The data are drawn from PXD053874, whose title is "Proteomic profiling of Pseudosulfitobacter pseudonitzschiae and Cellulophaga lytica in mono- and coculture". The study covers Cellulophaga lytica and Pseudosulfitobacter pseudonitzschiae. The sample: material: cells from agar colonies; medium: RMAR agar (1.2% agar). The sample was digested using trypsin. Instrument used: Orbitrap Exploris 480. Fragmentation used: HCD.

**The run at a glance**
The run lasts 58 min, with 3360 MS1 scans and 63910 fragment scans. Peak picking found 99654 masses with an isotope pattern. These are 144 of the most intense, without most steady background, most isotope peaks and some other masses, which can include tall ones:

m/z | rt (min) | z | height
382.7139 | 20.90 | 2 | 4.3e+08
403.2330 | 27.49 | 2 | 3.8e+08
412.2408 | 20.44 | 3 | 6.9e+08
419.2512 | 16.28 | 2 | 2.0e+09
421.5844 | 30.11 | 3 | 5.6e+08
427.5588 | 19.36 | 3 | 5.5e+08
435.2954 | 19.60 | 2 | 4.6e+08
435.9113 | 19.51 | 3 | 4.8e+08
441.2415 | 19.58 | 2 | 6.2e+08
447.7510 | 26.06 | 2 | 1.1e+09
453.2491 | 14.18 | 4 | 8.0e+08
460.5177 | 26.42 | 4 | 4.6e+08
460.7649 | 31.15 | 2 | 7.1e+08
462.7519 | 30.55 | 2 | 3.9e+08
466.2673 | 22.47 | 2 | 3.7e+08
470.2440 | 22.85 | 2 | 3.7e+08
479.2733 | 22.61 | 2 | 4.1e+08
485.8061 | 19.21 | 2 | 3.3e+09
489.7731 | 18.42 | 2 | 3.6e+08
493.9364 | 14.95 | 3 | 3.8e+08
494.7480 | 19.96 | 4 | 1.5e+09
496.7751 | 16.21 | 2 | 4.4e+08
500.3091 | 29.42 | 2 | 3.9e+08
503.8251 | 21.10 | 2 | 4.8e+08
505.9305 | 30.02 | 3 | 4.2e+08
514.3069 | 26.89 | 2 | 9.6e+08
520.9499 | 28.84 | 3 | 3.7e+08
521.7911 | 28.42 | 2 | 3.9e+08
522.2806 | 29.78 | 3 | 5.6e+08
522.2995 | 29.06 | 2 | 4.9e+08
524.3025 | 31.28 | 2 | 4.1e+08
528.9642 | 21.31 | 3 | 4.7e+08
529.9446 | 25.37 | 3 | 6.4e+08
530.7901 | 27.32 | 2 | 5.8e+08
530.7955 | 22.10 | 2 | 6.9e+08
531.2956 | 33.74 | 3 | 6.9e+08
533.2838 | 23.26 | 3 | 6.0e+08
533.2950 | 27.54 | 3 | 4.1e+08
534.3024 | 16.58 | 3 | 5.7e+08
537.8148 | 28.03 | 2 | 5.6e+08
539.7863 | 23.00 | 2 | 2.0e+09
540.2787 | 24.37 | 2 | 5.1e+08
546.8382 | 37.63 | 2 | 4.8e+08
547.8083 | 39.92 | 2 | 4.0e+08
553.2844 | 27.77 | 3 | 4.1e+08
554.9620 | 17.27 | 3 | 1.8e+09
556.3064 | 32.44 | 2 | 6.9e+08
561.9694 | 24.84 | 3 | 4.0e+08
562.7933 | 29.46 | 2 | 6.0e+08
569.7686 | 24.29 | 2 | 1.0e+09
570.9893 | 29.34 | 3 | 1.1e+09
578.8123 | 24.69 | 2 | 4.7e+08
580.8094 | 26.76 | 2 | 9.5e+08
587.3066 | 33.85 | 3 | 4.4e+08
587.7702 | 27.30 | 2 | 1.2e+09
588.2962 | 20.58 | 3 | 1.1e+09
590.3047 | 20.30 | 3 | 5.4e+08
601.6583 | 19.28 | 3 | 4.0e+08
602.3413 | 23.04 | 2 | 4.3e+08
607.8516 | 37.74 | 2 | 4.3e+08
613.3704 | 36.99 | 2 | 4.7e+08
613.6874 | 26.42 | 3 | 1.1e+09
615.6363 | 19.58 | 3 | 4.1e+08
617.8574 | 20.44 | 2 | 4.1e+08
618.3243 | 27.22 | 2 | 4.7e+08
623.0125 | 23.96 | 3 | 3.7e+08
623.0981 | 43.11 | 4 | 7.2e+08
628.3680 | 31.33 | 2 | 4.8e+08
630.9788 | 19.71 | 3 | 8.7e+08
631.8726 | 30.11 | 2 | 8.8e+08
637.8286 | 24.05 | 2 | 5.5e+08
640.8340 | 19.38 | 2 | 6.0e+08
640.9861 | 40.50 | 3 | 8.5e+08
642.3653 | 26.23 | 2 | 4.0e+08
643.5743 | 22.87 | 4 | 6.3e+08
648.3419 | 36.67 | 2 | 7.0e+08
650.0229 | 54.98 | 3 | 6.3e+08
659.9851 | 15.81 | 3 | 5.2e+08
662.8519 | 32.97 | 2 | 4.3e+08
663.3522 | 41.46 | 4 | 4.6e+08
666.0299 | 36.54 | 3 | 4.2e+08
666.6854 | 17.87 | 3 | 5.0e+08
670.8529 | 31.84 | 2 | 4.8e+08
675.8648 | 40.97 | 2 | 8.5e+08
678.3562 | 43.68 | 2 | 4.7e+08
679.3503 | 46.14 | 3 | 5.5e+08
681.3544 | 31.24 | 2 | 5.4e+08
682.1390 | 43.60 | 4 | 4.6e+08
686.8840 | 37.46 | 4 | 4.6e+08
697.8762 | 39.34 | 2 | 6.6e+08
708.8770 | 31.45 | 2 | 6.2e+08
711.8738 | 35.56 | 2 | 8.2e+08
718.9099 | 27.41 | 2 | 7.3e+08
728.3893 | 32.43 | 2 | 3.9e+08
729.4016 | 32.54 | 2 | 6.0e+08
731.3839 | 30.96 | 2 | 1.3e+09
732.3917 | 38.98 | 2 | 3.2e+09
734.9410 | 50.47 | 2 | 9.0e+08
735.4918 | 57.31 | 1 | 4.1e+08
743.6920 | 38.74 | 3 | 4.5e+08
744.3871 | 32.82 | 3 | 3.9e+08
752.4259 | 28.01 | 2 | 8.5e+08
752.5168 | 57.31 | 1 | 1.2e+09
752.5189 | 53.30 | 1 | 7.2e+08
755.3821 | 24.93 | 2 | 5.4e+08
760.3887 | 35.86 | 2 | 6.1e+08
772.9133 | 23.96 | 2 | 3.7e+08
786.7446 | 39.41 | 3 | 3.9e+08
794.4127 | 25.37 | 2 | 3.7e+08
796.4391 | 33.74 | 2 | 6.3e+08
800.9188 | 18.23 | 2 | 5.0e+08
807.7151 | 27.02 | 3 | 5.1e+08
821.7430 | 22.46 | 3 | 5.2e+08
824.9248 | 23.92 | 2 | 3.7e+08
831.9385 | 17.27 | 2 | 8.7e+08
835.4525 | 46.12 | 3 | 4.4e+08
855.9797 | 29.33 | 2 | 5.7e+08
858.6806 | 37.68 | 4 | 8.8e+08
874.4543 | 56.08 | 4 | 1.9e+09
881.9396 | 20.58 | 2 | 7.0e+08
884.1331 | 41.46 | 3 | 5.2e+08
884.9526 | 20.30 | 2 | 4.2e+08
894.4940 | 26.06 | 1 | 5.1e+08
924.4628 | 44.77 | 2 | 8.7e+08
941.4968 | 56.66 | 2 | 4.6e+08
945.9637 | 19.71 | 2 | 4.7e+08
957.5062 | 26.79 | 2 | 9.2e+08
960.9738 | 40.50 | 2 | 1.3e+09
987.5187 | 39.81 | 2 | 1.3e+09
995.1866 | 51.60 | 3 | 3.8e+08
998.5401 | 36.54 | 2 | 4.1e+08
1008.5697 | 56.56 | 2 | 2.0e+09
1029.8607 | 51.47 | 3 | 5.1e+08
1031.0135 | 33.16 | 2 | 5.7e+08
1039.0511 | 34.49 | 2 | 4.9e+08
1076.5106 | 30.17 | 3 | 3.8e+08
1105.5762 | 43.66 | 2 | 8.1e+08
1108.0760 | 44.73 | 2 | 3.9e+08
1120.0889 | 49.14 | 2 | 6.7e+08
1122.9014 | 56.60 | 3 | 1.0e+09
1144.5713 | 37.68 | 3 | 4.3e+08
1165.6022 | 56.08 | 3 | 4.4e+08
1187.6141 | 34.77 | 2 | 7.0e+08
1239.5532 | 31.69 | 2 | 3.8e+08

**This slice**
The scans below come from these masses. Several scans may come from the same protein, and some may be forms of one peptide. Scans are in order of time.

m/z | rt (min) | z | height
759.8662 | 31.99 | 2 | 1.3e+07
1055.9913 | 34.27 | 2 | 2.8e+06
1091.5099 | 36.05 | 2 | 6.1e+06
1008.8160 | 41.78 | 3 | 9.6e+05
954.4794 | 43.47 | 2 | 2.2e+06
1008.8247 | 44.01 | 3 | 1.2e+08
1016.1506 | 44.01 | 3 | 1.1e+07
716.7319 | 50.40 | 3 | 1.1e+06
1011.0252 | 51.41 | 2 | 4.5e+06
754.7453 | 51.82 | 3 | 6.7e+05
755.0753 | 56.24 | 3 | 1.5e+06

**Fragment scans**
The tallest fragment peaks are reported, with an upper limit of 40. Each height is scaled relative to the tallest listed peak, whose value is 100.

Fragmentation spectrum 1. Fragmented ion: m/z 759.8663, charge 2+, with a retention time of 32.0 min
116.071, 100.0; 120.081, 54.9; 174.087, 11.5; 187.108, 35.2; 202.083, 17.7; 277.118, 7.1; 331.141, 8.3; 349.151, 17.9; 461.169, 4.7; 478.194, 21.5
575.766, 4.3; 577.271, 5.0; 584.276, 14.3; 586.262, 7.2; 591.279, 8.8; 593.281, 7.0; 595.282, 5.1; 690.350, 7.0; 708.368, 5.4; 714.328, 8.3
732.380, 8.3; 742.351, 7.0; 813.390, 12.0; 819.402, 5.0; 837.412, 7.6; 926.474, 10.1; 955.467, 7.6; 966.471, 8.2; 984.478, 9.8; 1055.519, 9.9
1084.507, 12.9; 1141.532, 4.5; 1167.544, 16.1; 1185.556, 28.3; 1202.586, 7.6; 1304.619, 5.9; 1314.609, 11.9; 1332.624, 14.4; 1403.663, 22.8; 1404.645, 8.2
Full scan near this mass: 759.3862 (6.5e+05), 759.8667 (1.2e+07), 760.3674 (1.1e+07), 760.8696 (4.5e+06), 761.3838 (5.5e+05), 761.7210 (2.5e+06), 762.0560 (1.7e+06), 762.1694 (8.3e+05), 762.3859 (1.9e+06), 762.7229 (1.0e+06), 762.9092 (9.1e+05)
Call: NSFEIVQHETFAP
Match probability: 99%
Explained peaks: y1 at 116.071 | imm(F) at 120.081 | y2 at 187.108 | b10 at 1185.556 | b12 at 1403.663 | b4 at 478.194 | b3 at 349.151 | b2 at 202.083 | b10-18 at 1167.544 | b11 at 1332.624 | b10-18(2+) at 584.276 | b9 at 1084.507 | b11-18 at 1314.609 | a2 at 174.087 | b5 at 591.279 | b3-18 at 331.141 | b8 at 955.467 | internal-FE at 277.118 | b10(2+) at 593.281 | b6 at 690.350 | b4-17 at 461.169

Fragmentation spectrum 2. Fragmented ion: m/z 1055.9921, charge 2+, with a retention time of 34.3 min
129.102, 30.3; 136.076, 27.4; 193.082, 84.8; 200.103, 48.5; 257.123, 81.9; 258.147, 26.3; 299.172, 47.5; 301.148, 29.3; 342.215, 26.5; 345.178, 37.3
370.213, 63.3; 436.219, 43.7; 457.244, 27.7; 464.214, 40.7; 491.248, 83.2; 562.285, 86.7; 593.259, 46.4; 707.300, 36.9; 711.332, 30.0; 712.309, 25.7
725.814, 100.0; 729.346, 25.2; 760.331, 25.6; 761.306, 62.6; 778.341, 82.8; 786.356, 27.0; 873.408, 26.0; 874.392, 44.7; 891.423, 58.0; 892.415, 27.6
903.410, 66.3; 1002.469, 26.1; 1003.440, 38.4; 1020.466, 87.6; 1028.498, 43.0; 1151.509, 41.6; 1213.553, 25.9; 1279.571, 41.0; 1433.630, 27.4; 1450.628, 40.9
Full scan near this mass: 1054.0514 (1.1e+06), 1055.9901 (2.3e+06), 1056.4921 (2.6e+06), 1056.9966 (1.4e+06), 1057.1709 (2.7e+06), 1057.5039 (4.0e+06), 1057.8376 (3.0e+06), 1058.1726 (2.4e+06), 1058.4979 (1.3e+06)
Call: YSGGVENALEMQNGVAQGLSS
Match probability: 99%
Explained peaks: b10 at 1020.466 | y6 at 562.285 | y2 at 193.082 | y5 at 491.248 | b8 at 778.341 | internal-AQG at 257.123 | b8-17 at 761.306 | b9 at 891.423 | internal-AQ at 200.103 | internal-NAL at 299.172 | b6 at 593.259 | b9-17 at 874.392 | a5 at 436.219 | b11 at 1151.509 | b12 at 1279.571 | b14 at 1450.628 | b5 at 464.214 | b10-17 at 1003.440 | y4-18 at 345.178 | b7 at 707.300 | imm(Y) at 136.076 | internal-GLS at 258.147 | b9-18 at 873.408 | b8-18 at 760.331

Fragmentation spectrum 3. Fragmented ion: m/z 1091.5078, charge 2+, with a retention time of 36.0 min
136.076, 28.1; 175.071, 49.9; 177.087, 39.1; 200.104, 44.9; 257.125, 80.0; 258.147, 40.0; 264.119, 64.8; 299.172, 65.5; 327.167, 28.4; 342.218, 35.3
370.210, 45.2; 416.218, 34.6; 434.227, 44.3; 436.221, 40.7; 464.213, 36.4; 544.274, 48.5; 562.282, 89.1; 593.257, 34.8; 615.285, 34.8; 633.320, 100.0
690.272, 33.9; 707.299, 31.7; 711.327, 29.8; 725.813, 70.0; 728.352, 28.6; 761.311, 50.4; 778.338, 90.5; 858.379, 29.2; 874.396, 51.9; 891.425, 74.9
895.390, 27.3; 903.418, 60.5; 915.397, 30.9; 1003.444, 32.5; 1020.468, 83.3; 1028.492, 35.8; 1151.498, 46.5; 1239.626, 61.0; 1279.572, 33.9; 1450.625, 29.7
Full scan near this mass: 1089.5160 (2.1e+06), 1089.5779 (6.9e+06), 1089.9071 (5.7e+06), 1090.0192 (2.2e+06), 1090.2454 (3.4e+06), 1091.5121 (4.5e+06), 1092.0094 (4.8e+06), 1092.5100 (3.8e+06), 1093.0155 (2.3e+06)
Against scan 2, the neutral mass is about 71.03 Da heavier. Recurring here: scan 2's b6, b7, b8, b9, b10, b11, b12 and b14. Moved by the same mass: scan 2's y2 to 264.119 (y3 here), y5 to 562.282 (y6 here), y6 to 633.320 (y7 here).
Call: YSGGVENALEMQNGVAQGLSSA
Match probability: 99%
Explained peaks: y7 at 633.320 | b8 at 778.338 | y6 at 562.282 | b10 at 1020.468 | internal-AQG at 257.125 | b9 at 891.425 | internal-NAL at 299.172 | y3 at 264.119 | b9-17 at 874.396 | b8-17 at 761.311 | internal-SS at 175.071 | y6-18 at 544.274 | b11 at 1151.498 | internal-AQGL at 370.210 | internal-AQ at 200.104 | y5 at 434.227 | a5 at 436.221 | internal-GLS at 258.147 | y2 at 177.087 | b5 at 464.213 | b6 at 593.257 | y5-18 at 416.218 | b7-17 at 690.272 | b12 at 1279.572 | b10-17 at 1003.444 | b7 at 707.299 | b14 at 1450.625 | imm(Y) at 136.076

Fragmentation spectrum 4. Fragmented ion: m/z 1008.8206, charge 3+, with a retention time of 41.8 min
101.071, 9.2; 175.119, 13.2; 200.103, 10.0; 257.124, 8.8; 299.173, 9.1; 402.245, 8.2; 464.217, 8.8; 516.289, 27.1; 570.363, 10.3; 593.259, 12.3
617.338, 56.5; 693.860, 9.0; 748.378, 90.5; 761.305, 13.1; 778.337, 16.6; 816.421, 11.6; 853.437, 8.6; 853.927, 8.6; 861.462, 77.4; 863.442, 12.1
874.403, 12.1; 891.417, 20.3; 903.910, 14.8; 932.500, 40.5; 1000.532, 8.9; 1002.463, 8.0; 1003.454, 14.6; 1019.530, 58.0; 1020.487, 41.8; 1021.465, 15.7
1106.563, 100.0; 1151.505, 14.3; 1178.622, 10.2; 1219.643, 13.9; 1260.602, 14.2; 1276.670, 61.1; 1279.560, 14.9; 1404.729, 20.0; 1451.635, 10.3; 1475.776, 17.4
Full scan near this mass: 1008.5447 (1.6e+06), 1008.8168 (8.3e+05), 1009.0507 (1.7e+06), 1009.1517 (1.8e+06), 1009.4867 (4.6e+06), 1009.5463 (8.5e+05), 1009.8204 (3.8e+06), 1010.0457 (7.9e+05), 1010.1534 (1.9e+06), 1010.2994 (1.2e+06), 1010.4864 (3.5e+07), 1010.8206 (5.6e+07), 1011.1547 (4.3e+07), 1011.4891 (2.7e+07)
Relative to scan 3, the neutral mass is about 842.44 Da heavier. Recurring here: scan 3's b5, b6, b8, b9, b11 and b12. Moved by the same mass: that scan's y2 to 1019.530 (y9 here), y3 to 1106.563 (y10 here), y5 to 1276.670 (y12 here), y6 to 1404.729 (y13 here), y7 to 1475.776 (y14 here).
Call: YSGGVENALEMQNGVAQGLSSAIMTNNLR
Match probability: 99%
Explained peaks: y10 at 1106.563 | y6 at 748.378 | y7 at 861.462 | y12 at 1276.670 | y9 at 1019.530 | y5 at 617.338 | y8 at 932.500 | y4 at 516.289 | b9 at 891.417 | y13 at 1404.729 | y14 at 1475.776 | b8 at 778.337 | b12 at 1279.560 | b11 at 1151.505 | y11 at 1219.643 | y1 at 175.119 | b8-17 at 761.305 | b6 at 593.259 | b9-17 at 874.403 | internal-AQ at 200.103 | imm(Q) at 101.071 | internal-NAL at 299.173 | y13-18(2+) at 693.860 | internal-AQG at 257.124 | b5 at 464.217 | y3 at 402.245

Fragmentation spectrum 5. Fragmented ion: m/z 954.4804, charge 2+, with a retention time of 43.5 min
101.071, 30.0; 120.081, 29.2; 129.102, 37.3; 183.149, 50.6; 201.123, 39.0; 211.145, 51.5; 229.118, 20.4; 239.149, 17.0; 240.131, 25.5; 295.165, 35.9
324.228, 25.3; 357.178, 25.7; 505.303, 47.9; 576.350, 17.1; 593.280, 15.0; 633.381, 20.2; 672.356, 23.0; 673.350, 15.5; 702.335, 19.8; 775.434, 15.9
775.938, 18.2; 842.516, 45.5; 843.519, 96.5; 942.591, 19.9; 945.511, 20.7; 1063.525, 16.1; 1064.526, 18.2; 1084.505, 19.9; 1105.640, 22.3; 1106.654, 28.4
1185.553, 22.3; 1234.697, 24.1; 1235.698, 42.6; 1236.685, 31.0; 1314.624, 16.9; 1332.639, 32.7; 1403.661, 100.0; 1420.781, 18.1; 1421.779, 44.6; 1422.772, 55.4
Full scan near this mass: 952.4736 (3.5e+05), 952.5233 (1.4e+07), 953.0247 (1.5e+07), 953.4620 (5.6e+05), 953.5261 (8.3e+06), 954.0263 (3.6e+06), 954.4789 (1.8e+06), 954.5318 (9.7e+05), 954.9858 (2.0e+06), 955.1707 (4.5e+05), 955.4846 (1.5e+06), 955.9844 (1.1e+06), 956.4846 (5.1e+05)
Compared with scan 1, this peptide measures about 389.23 Da heavier. Recurring here: scan 1's b9, b10, b10(2+) and b12. Shifted by that mass: that scan's y1 to 505.303 (y4 here).
Call: NSFEIVQHETFAPILY
Match probability: 75%
Alternatives: none of these (25%)
Explained peaks: b12 at 1403.661 | y4 at 505.303 | y2 at 295.165 | imm(Q) at 101.071 | imm(F) at 120.081 | internal-PIL at 324.228 | b10 at 1185.553 | b9 at 1084.505 | b12(2+) at 702.335 | b11-18 at 1314.624 | b10(2+) at 593.280

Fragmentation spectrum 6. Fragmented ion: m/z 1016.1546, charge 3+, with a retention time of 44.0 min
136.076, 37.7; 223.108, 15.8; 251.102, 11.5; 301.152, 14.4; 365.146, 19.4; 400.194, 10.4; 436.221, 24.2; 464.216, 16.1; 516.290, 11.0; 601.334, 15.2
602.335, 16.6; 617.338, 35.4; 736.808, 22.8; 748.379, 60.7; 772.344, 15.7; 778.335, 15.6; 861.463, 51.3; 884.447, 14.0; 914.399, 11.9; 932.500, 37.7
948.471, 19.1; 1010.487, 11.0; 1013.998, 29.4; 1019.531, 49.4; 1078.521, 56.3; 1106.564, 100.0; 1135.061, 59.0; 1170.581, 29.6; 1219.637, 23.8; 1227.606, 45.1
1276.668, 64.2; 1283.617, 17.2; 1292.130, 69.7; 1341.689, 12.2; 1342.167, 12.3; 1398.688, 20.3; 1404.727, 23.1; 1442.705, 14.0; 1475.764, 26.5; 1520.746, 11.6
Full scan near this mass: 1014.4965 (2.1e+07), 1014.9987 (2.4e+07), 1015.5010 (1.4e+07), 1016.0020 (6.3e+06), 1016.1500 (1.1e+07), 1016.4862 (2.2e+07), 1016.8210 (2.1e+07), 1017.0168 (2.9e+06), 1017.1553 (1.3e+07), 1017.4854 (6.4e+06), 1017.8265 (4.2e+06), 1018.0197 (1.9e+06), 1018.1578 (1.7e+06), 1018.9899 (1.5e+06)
Call: no reliable match

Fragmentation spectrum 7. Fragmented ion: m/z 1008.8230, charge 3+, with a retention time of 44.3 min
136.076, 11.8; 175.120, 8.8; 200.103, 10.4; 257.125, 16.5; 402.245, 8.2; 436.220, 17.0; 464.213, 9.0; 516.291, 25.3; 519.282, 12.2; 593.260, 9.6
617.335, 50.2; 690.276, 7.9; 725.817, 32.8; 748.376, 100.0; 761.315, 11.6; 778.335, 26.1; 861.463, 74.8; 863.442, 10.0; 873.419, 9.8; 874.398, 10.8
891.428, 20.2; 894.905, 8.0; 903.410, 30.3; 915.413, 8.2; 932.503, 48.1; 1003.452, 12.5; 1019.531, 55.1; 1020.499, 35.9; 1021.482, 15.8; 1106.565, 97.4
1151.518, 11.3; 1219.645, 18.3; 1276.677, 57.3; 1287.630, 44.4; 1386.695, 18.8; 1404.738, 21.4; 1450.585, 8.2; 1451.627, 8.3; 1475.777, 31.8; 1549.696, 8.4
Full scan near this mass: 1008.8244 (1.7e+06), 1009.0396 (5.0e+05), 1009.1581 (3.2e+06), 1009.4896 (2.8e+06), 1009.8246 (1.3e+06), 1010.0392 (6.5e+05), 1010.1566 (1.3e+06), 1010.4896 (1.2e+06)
Same precursor as scan 4, but 2 min later. Recurring here: that scan's y7, y8, y9, y10, y11, y12, y13 and y14.
Call: YSGGVENALEMQNGVAQGLSSAIMTNNLR
Match probability: 99%
Explained peaks: y6 at 748.376 | y10 at 1106.565 | y7 at 861.463 | y12 at 1276.677 | y9 at 1019.531 | y5 at 617.335 | y8 at 932.503 | y14 at 1475.777 | b8 at 778.335 | y4 at 516.291 | y13 at 1404.738 | b9 at 891.428 | y13-18 at 1386.695 | y11 at 1219.645 | a5 at 436.220 | internal-AQG at 257.125 | b10-17 at 1003.452 | imm(Y) at 136.076 | b8-17 at 761.315 | b11 at 1151.518 | b9-17 at 874.398 | internal-AQ at 200.103 | b9-18 at 873.419 | b6 at 593.260 | b5 at 464.213 | y1 at 175.120 | b15 at 1549.696 | y3 at 402.245 | b7-17 at 690.276

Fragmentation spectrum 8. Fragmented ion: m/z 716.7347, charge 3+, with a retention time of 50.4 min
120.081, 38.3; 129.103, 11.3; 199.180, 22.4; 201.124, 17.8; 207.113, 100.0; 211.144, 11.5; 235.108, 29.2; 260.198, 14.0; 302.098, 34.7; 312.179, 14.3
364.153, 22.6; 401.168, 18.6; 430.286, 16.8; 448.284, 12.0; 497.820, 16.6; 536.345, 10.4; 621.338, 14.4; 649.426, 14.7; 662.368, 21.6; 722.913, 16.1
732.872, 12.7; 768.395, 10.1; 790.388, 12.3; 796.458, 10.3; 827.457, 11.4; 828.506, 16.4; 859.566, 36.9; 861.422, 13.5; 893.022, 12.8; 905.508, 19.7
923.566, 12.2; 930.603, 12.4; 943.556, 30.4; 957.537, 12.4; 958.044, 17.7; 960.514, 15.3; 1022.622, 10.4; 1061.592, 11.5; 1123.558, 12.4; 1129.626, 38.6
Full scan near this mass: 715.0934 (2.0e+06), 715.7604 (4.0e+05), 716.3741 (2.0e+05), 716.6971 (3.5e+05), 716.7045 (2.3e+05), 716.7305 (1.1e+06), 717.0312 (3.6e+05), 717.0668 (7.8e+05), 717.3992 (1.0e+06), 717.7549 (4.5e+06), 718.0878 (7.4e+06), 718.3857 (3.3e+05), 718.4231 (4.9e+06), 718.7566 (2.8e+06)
Call: SFEIVQHETFAPILYLLK
Match probability: 90%
Explained peaks: a2 at 207.113 | imm(F) at 120.081 | y7 at 859.566 | b2 at 235.108 | b3 at 364.153 | y16(2+) isotope at 958.044 | y7(2+) at 430.286 | y12(2+) at 722.913 | y5 at 649.426 | y2 at 260.198 | y15(2+) at 893.022 | y8 at 930.603 | y16(2+) at 957.537 | internal-PI at 211.144 | y1-18 at 129.103 | y4 at 536.345

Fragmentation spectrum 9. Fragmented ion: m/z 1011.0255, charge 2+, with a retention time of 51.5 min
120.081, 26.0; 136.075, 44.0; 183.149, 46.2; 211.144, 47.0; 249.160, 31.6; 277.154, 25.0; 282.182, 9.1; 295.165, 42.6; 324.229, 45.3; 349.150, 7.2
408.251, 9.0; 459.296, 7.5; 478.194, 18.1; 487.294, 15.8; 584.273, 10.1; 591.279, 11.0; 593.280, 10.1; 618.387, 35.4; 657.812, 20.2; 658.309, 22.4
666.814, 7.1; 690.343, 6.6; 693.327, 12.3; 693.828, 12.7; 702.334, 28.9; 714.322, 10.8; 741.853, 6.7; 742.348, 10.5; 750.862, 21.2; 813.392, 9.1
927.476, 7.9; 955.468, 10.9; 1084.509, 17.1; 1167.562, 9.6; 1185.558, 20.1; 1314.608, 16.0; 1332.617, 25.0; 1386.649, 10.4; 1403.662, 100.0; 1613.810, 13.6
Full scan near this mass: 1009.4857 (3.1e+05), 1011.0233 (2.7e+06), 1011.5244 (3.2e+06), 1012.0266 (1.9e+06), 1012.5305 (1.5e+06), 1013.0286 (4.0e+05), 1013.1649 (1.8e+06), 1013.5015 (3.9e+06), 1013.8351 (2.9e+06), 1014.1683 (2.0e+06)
Compared with scan 1, the neutral mass is about 502.32 Da heavier. Shared peaks include scan 1's b5, b6, b8, b9, b10, b10(2+), b11 and b12. Shifted by that mass: that scan's y1 to 618.387 (y5 here).
Call: NSFEIVQHETFAPILYL
Match probability: 99%
Explained peaks: b12 at 1403.662 | internal-PI at 211.144 | internal-PI-28 at 183.149 | internal-PIL at 324.229 | imm(Y) at 136.075 | y2 at 295.165 | y5 at 618.387 | b12(2+) at 702.334 | imm(F) at 120.081 | b11 at 1332.617 | y2-18 at 277.154 | b11-17(2+) at 658.309 | b13(2+) at 750.862 | b11-18(2+) at 657.812 | b10 at 1185.558 | b4 at 478.194 | b9 at 1084.509 | b11-18 at 1314.608 | internal-PILY at 487.294 | b14 at 1613.810 | b12-17(2+) at 693.828 | b12-18(2+) at 693.327 | b5 at 591.279 | b8 at 955.468 | b13-17(2+) at 742.348 | b12-17 at 1386.649 | b10(2+) at 593.280 | b10-18(2+) at 584.273 | internal-API at 282.182 | y3 at 408.251 | a8 at 927.476 | b3 at 349.150 | b11(2+) at 666.814 | b13-18(2+) at 741.853 | b6 at 690.343

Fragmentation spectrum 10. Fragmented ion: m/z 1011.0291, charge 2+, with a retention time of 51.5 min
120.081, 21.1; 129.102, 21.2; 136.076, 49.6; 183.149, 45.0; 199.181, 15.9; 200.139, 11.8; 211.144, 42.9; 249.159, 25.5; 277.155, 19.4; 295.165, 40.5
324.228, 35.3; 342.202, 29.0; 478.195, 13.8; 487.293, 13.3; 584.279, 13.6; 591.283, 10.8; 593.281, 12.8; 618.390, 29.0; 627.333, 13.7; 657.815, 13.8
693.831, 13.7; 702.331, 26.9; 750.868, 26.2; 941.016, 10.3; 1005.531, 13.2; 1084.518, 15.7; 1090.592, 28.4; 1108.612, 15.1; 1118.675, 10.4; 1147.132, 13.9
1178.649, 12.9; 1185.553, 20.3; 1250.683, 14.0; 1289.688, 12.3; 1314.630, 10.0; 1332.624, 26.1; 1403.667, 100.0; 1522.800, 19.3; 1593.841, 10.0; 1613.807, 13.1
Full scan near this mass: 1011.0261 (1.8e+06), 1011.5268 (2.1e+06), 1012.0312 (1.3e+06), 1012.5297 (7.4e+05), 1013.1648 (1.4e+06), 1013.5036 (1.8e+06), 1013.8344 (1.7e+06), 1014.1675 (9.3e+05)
The same precursor as scan 9 and at about the same time. Shared peaks include scan 9's b10(2+), b11, b12, b12(2+), b13(2+), b14, y2 and y5.
Call: NSFEIVQHETFAPILYL
Match probability: 99%
Explained peaks: b12 at 1403.667 | imm(Y) at 136.076 | internal-PI-28 at 183.149 | internal-PI at 211.144 | y2 at 295.165 | internal-PIL at 324.228 | y5 at 618.390 | internal-EIV at 342.202 | b12(2+) at 702.331 | b13(2+) at 750.868 | b11 at 1332.624 | imm(F) at 120.081 | b10 at 1185.553 | y2-18 at 277.155 | b9 at 1084.518 | b4 at 478.195 | b11-18(2+) at 657.815 | b12-17(2+) at 693.831 | b10-18(2+) at 584.279 | internal-PILY at 487.293 | b14 at 1613.807 | b10(2+) at 593.281 | b5 at 591.283 | b11-18 at 1314.630

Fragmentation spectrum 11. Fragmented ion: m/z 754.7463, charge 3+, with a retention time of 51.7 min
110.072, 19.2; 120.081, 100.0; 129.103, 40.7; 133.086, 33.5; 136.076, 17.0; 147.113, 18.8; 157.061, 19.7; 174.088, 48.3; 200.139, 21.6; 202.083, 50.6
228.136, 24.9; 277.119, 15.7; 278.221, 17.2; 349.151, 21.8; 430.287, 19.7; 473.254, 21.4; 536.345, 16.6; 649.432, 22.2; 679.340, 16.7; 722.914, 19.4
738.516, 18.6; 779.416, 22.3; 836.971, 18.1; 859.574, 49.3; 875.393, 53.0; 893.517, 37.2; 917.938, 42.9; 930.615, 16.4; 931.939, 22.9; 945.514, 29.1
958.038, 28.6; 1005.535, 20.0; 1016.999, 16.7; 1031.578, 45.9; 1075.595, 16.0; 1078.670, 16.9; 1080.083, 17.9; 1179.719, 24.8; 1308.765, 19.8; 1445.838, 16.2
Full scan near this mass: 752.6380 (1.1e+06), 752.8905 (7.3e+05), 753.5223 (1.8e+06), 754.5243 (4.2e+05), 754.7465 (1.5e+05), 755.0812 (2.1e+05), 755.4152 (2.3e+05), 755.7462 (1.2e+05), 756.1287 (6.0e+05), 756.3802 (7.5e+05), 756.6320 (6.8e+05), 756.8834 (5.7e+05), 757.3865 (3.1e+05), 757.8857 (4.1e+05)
Relative to scan 8, the neutral mass is about 114.03 Da heavier. The peaks in common include that scan's y4, y5, y7, y7(2+) and y12(2+). Moved by the same mass: scan 8's b2 to 349.151 (b3 here).
Call: NSFEIVQHETFAPILYLLK
Match probability: 90%
Explained peaks: imm(F) at 120.081 | b2 at 202.083 | y7 at 859.574 | a2 at 174.088 | y1-18 at 129.103 | y5 at 649.432 | b3 at 349.151 | y7(2+) at 430.287 | y12(2+) at 722.914 | imm(H) at 110.072 | y1 at 147.113 | imm(Y) at 136.076 | y4 at 536.345

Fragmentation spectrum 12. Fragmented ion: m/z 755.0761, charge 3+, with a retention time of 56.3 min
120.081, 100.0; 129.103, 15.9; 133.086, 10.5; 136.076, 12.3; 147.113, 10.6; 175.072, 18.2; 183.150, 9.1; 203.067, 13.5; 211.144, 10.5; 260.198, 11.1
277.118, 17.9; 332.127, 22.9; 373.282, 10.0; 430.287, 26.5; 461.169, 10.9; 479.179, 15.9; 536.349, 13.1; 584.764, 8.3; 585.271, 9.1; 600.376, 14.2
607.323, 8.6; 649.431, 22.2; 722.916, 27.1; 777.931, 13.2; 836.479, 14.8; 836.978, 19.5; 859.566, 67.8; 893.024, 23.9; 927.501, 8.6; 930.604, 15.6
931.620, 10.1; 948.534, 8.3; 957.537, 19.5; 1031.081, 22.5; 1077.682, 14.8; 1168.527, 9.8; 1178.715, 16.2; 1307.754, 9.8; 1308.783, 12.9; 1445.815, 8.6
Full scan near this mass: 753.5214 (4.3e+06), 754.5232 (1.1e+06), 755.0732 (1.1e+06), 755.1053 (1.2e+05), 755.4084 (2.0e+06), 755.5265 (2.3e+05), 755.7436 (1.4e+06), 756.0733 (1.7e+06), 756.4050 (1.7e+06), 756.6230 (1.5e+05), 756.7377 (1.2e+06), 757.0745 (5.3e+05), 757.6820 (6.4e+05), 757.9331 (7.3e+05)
Relative to scan 11, this peptide measures about 0.99 Da heavier. Shared peaks include that scan's y1, y4, y5, y7, y7(2+) and y12(2+). Shifted by that mass: that scan's b2 to 203.067.
Call: N[+0.9840]SFEIVQHETFAPILYLLK
Match probability: 98%
Explained peaks: imm(F) at 120.081 | y7 at 859.566 | y12(2+) at 722.916 | y7(2+) at 430.287 | y15(2+) at 893.024 | b3-18 at 332.127 | y17(2+) at 1031.081 | y5 at 649.431 | y16(2+) at 957.537 | y14(2+) isotope at 836.978 | a2 at 175.072 | internal-FE at 277.118 | y10 at 1178.715 | y1-18 at 129.103 | b4 at 479.179 | y8 at 930.604 | y14(2+) at 836.479 | y9 at 1077.682 | internal-PILYL at 600.376 | b2 at 203.067 | y13-18(2+) at 777.931 | y4 at 536.349 | imm(Y) at 136.076 | y2 at 260.198 | b4-18 at 461.169 | y1 at 147.113 | internal-PI at 211.144 | y3 at 373.282 | y11 at 1307.754 | b10-18 at 1168.527 | internal-PI-28 at 183.150 | y16-18(2+) at 948.534 | b10-18(2+) at 584.764

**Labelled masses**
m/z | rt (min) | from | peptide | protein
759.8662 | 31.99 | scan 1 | NSFEIVQHETFAP | aldehyde dehydrogenase (NAD(+)) (F0RFK8)
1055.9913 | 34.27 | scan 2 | YSGGVENALEMQNGVAQGLSS | aldehyde dehydrogenase (NAD(+)) (F0RFK8)
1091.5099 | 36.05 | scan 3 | YSGGVENALEMQNGVAQGLSSA | aldehyde dehydrogenase (NAD(+)) (F0RFK8)
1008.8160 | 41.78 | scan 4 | YSGGVENALEMQNGVAQGLSSAIMTNNLR | aldehyde dehydrogenase (NAD(+)) (F0RFK8)
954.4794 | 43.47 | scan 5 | NSFEIVQHETFAPILY (uncertain) | aldehyde dehydrogenase (NAD(+)) (F0RFK8), if the peptide is right
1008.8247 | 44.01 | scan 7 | YSGGVENALEMQNGVAQGLSSAIMTNNLR | aldehyde dehydrogenase (NAD(+)) (F0RFK8)
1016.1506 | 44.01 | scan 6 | not assigned | -
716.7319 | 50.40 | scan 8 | SFEIVQHETFAPILYLLK | aldehyde dehydrogenase (NAD(+)) (F0RFK8)
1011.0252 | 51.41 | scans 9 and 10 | NSFEIVQHETFAPILYL | aldehyde dehydrogenase (NAD(+)) (F0RFK8)
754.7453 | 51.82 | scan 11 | NSFEIVQHETFAPILYLLK | aldehyde dehydrogenase (NAD(+)) (F0RFK8)
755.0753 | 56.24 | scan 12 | N[+0.9840]SFEIVQHETFAPILYLLK | aldehyde dehydrogenase (NAD(+)) (F0RFK8)

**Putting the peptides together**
- Scans 1, 2, 3, 4, 7, 8, 9, 10, 11 and 12: 7 peptides of aldehyde dehydrogenase (NAD(+)) (Celly_1128, F0RFK8). These scans cover residues 395-442 of its 517 residues. Scan 5 may belong here too.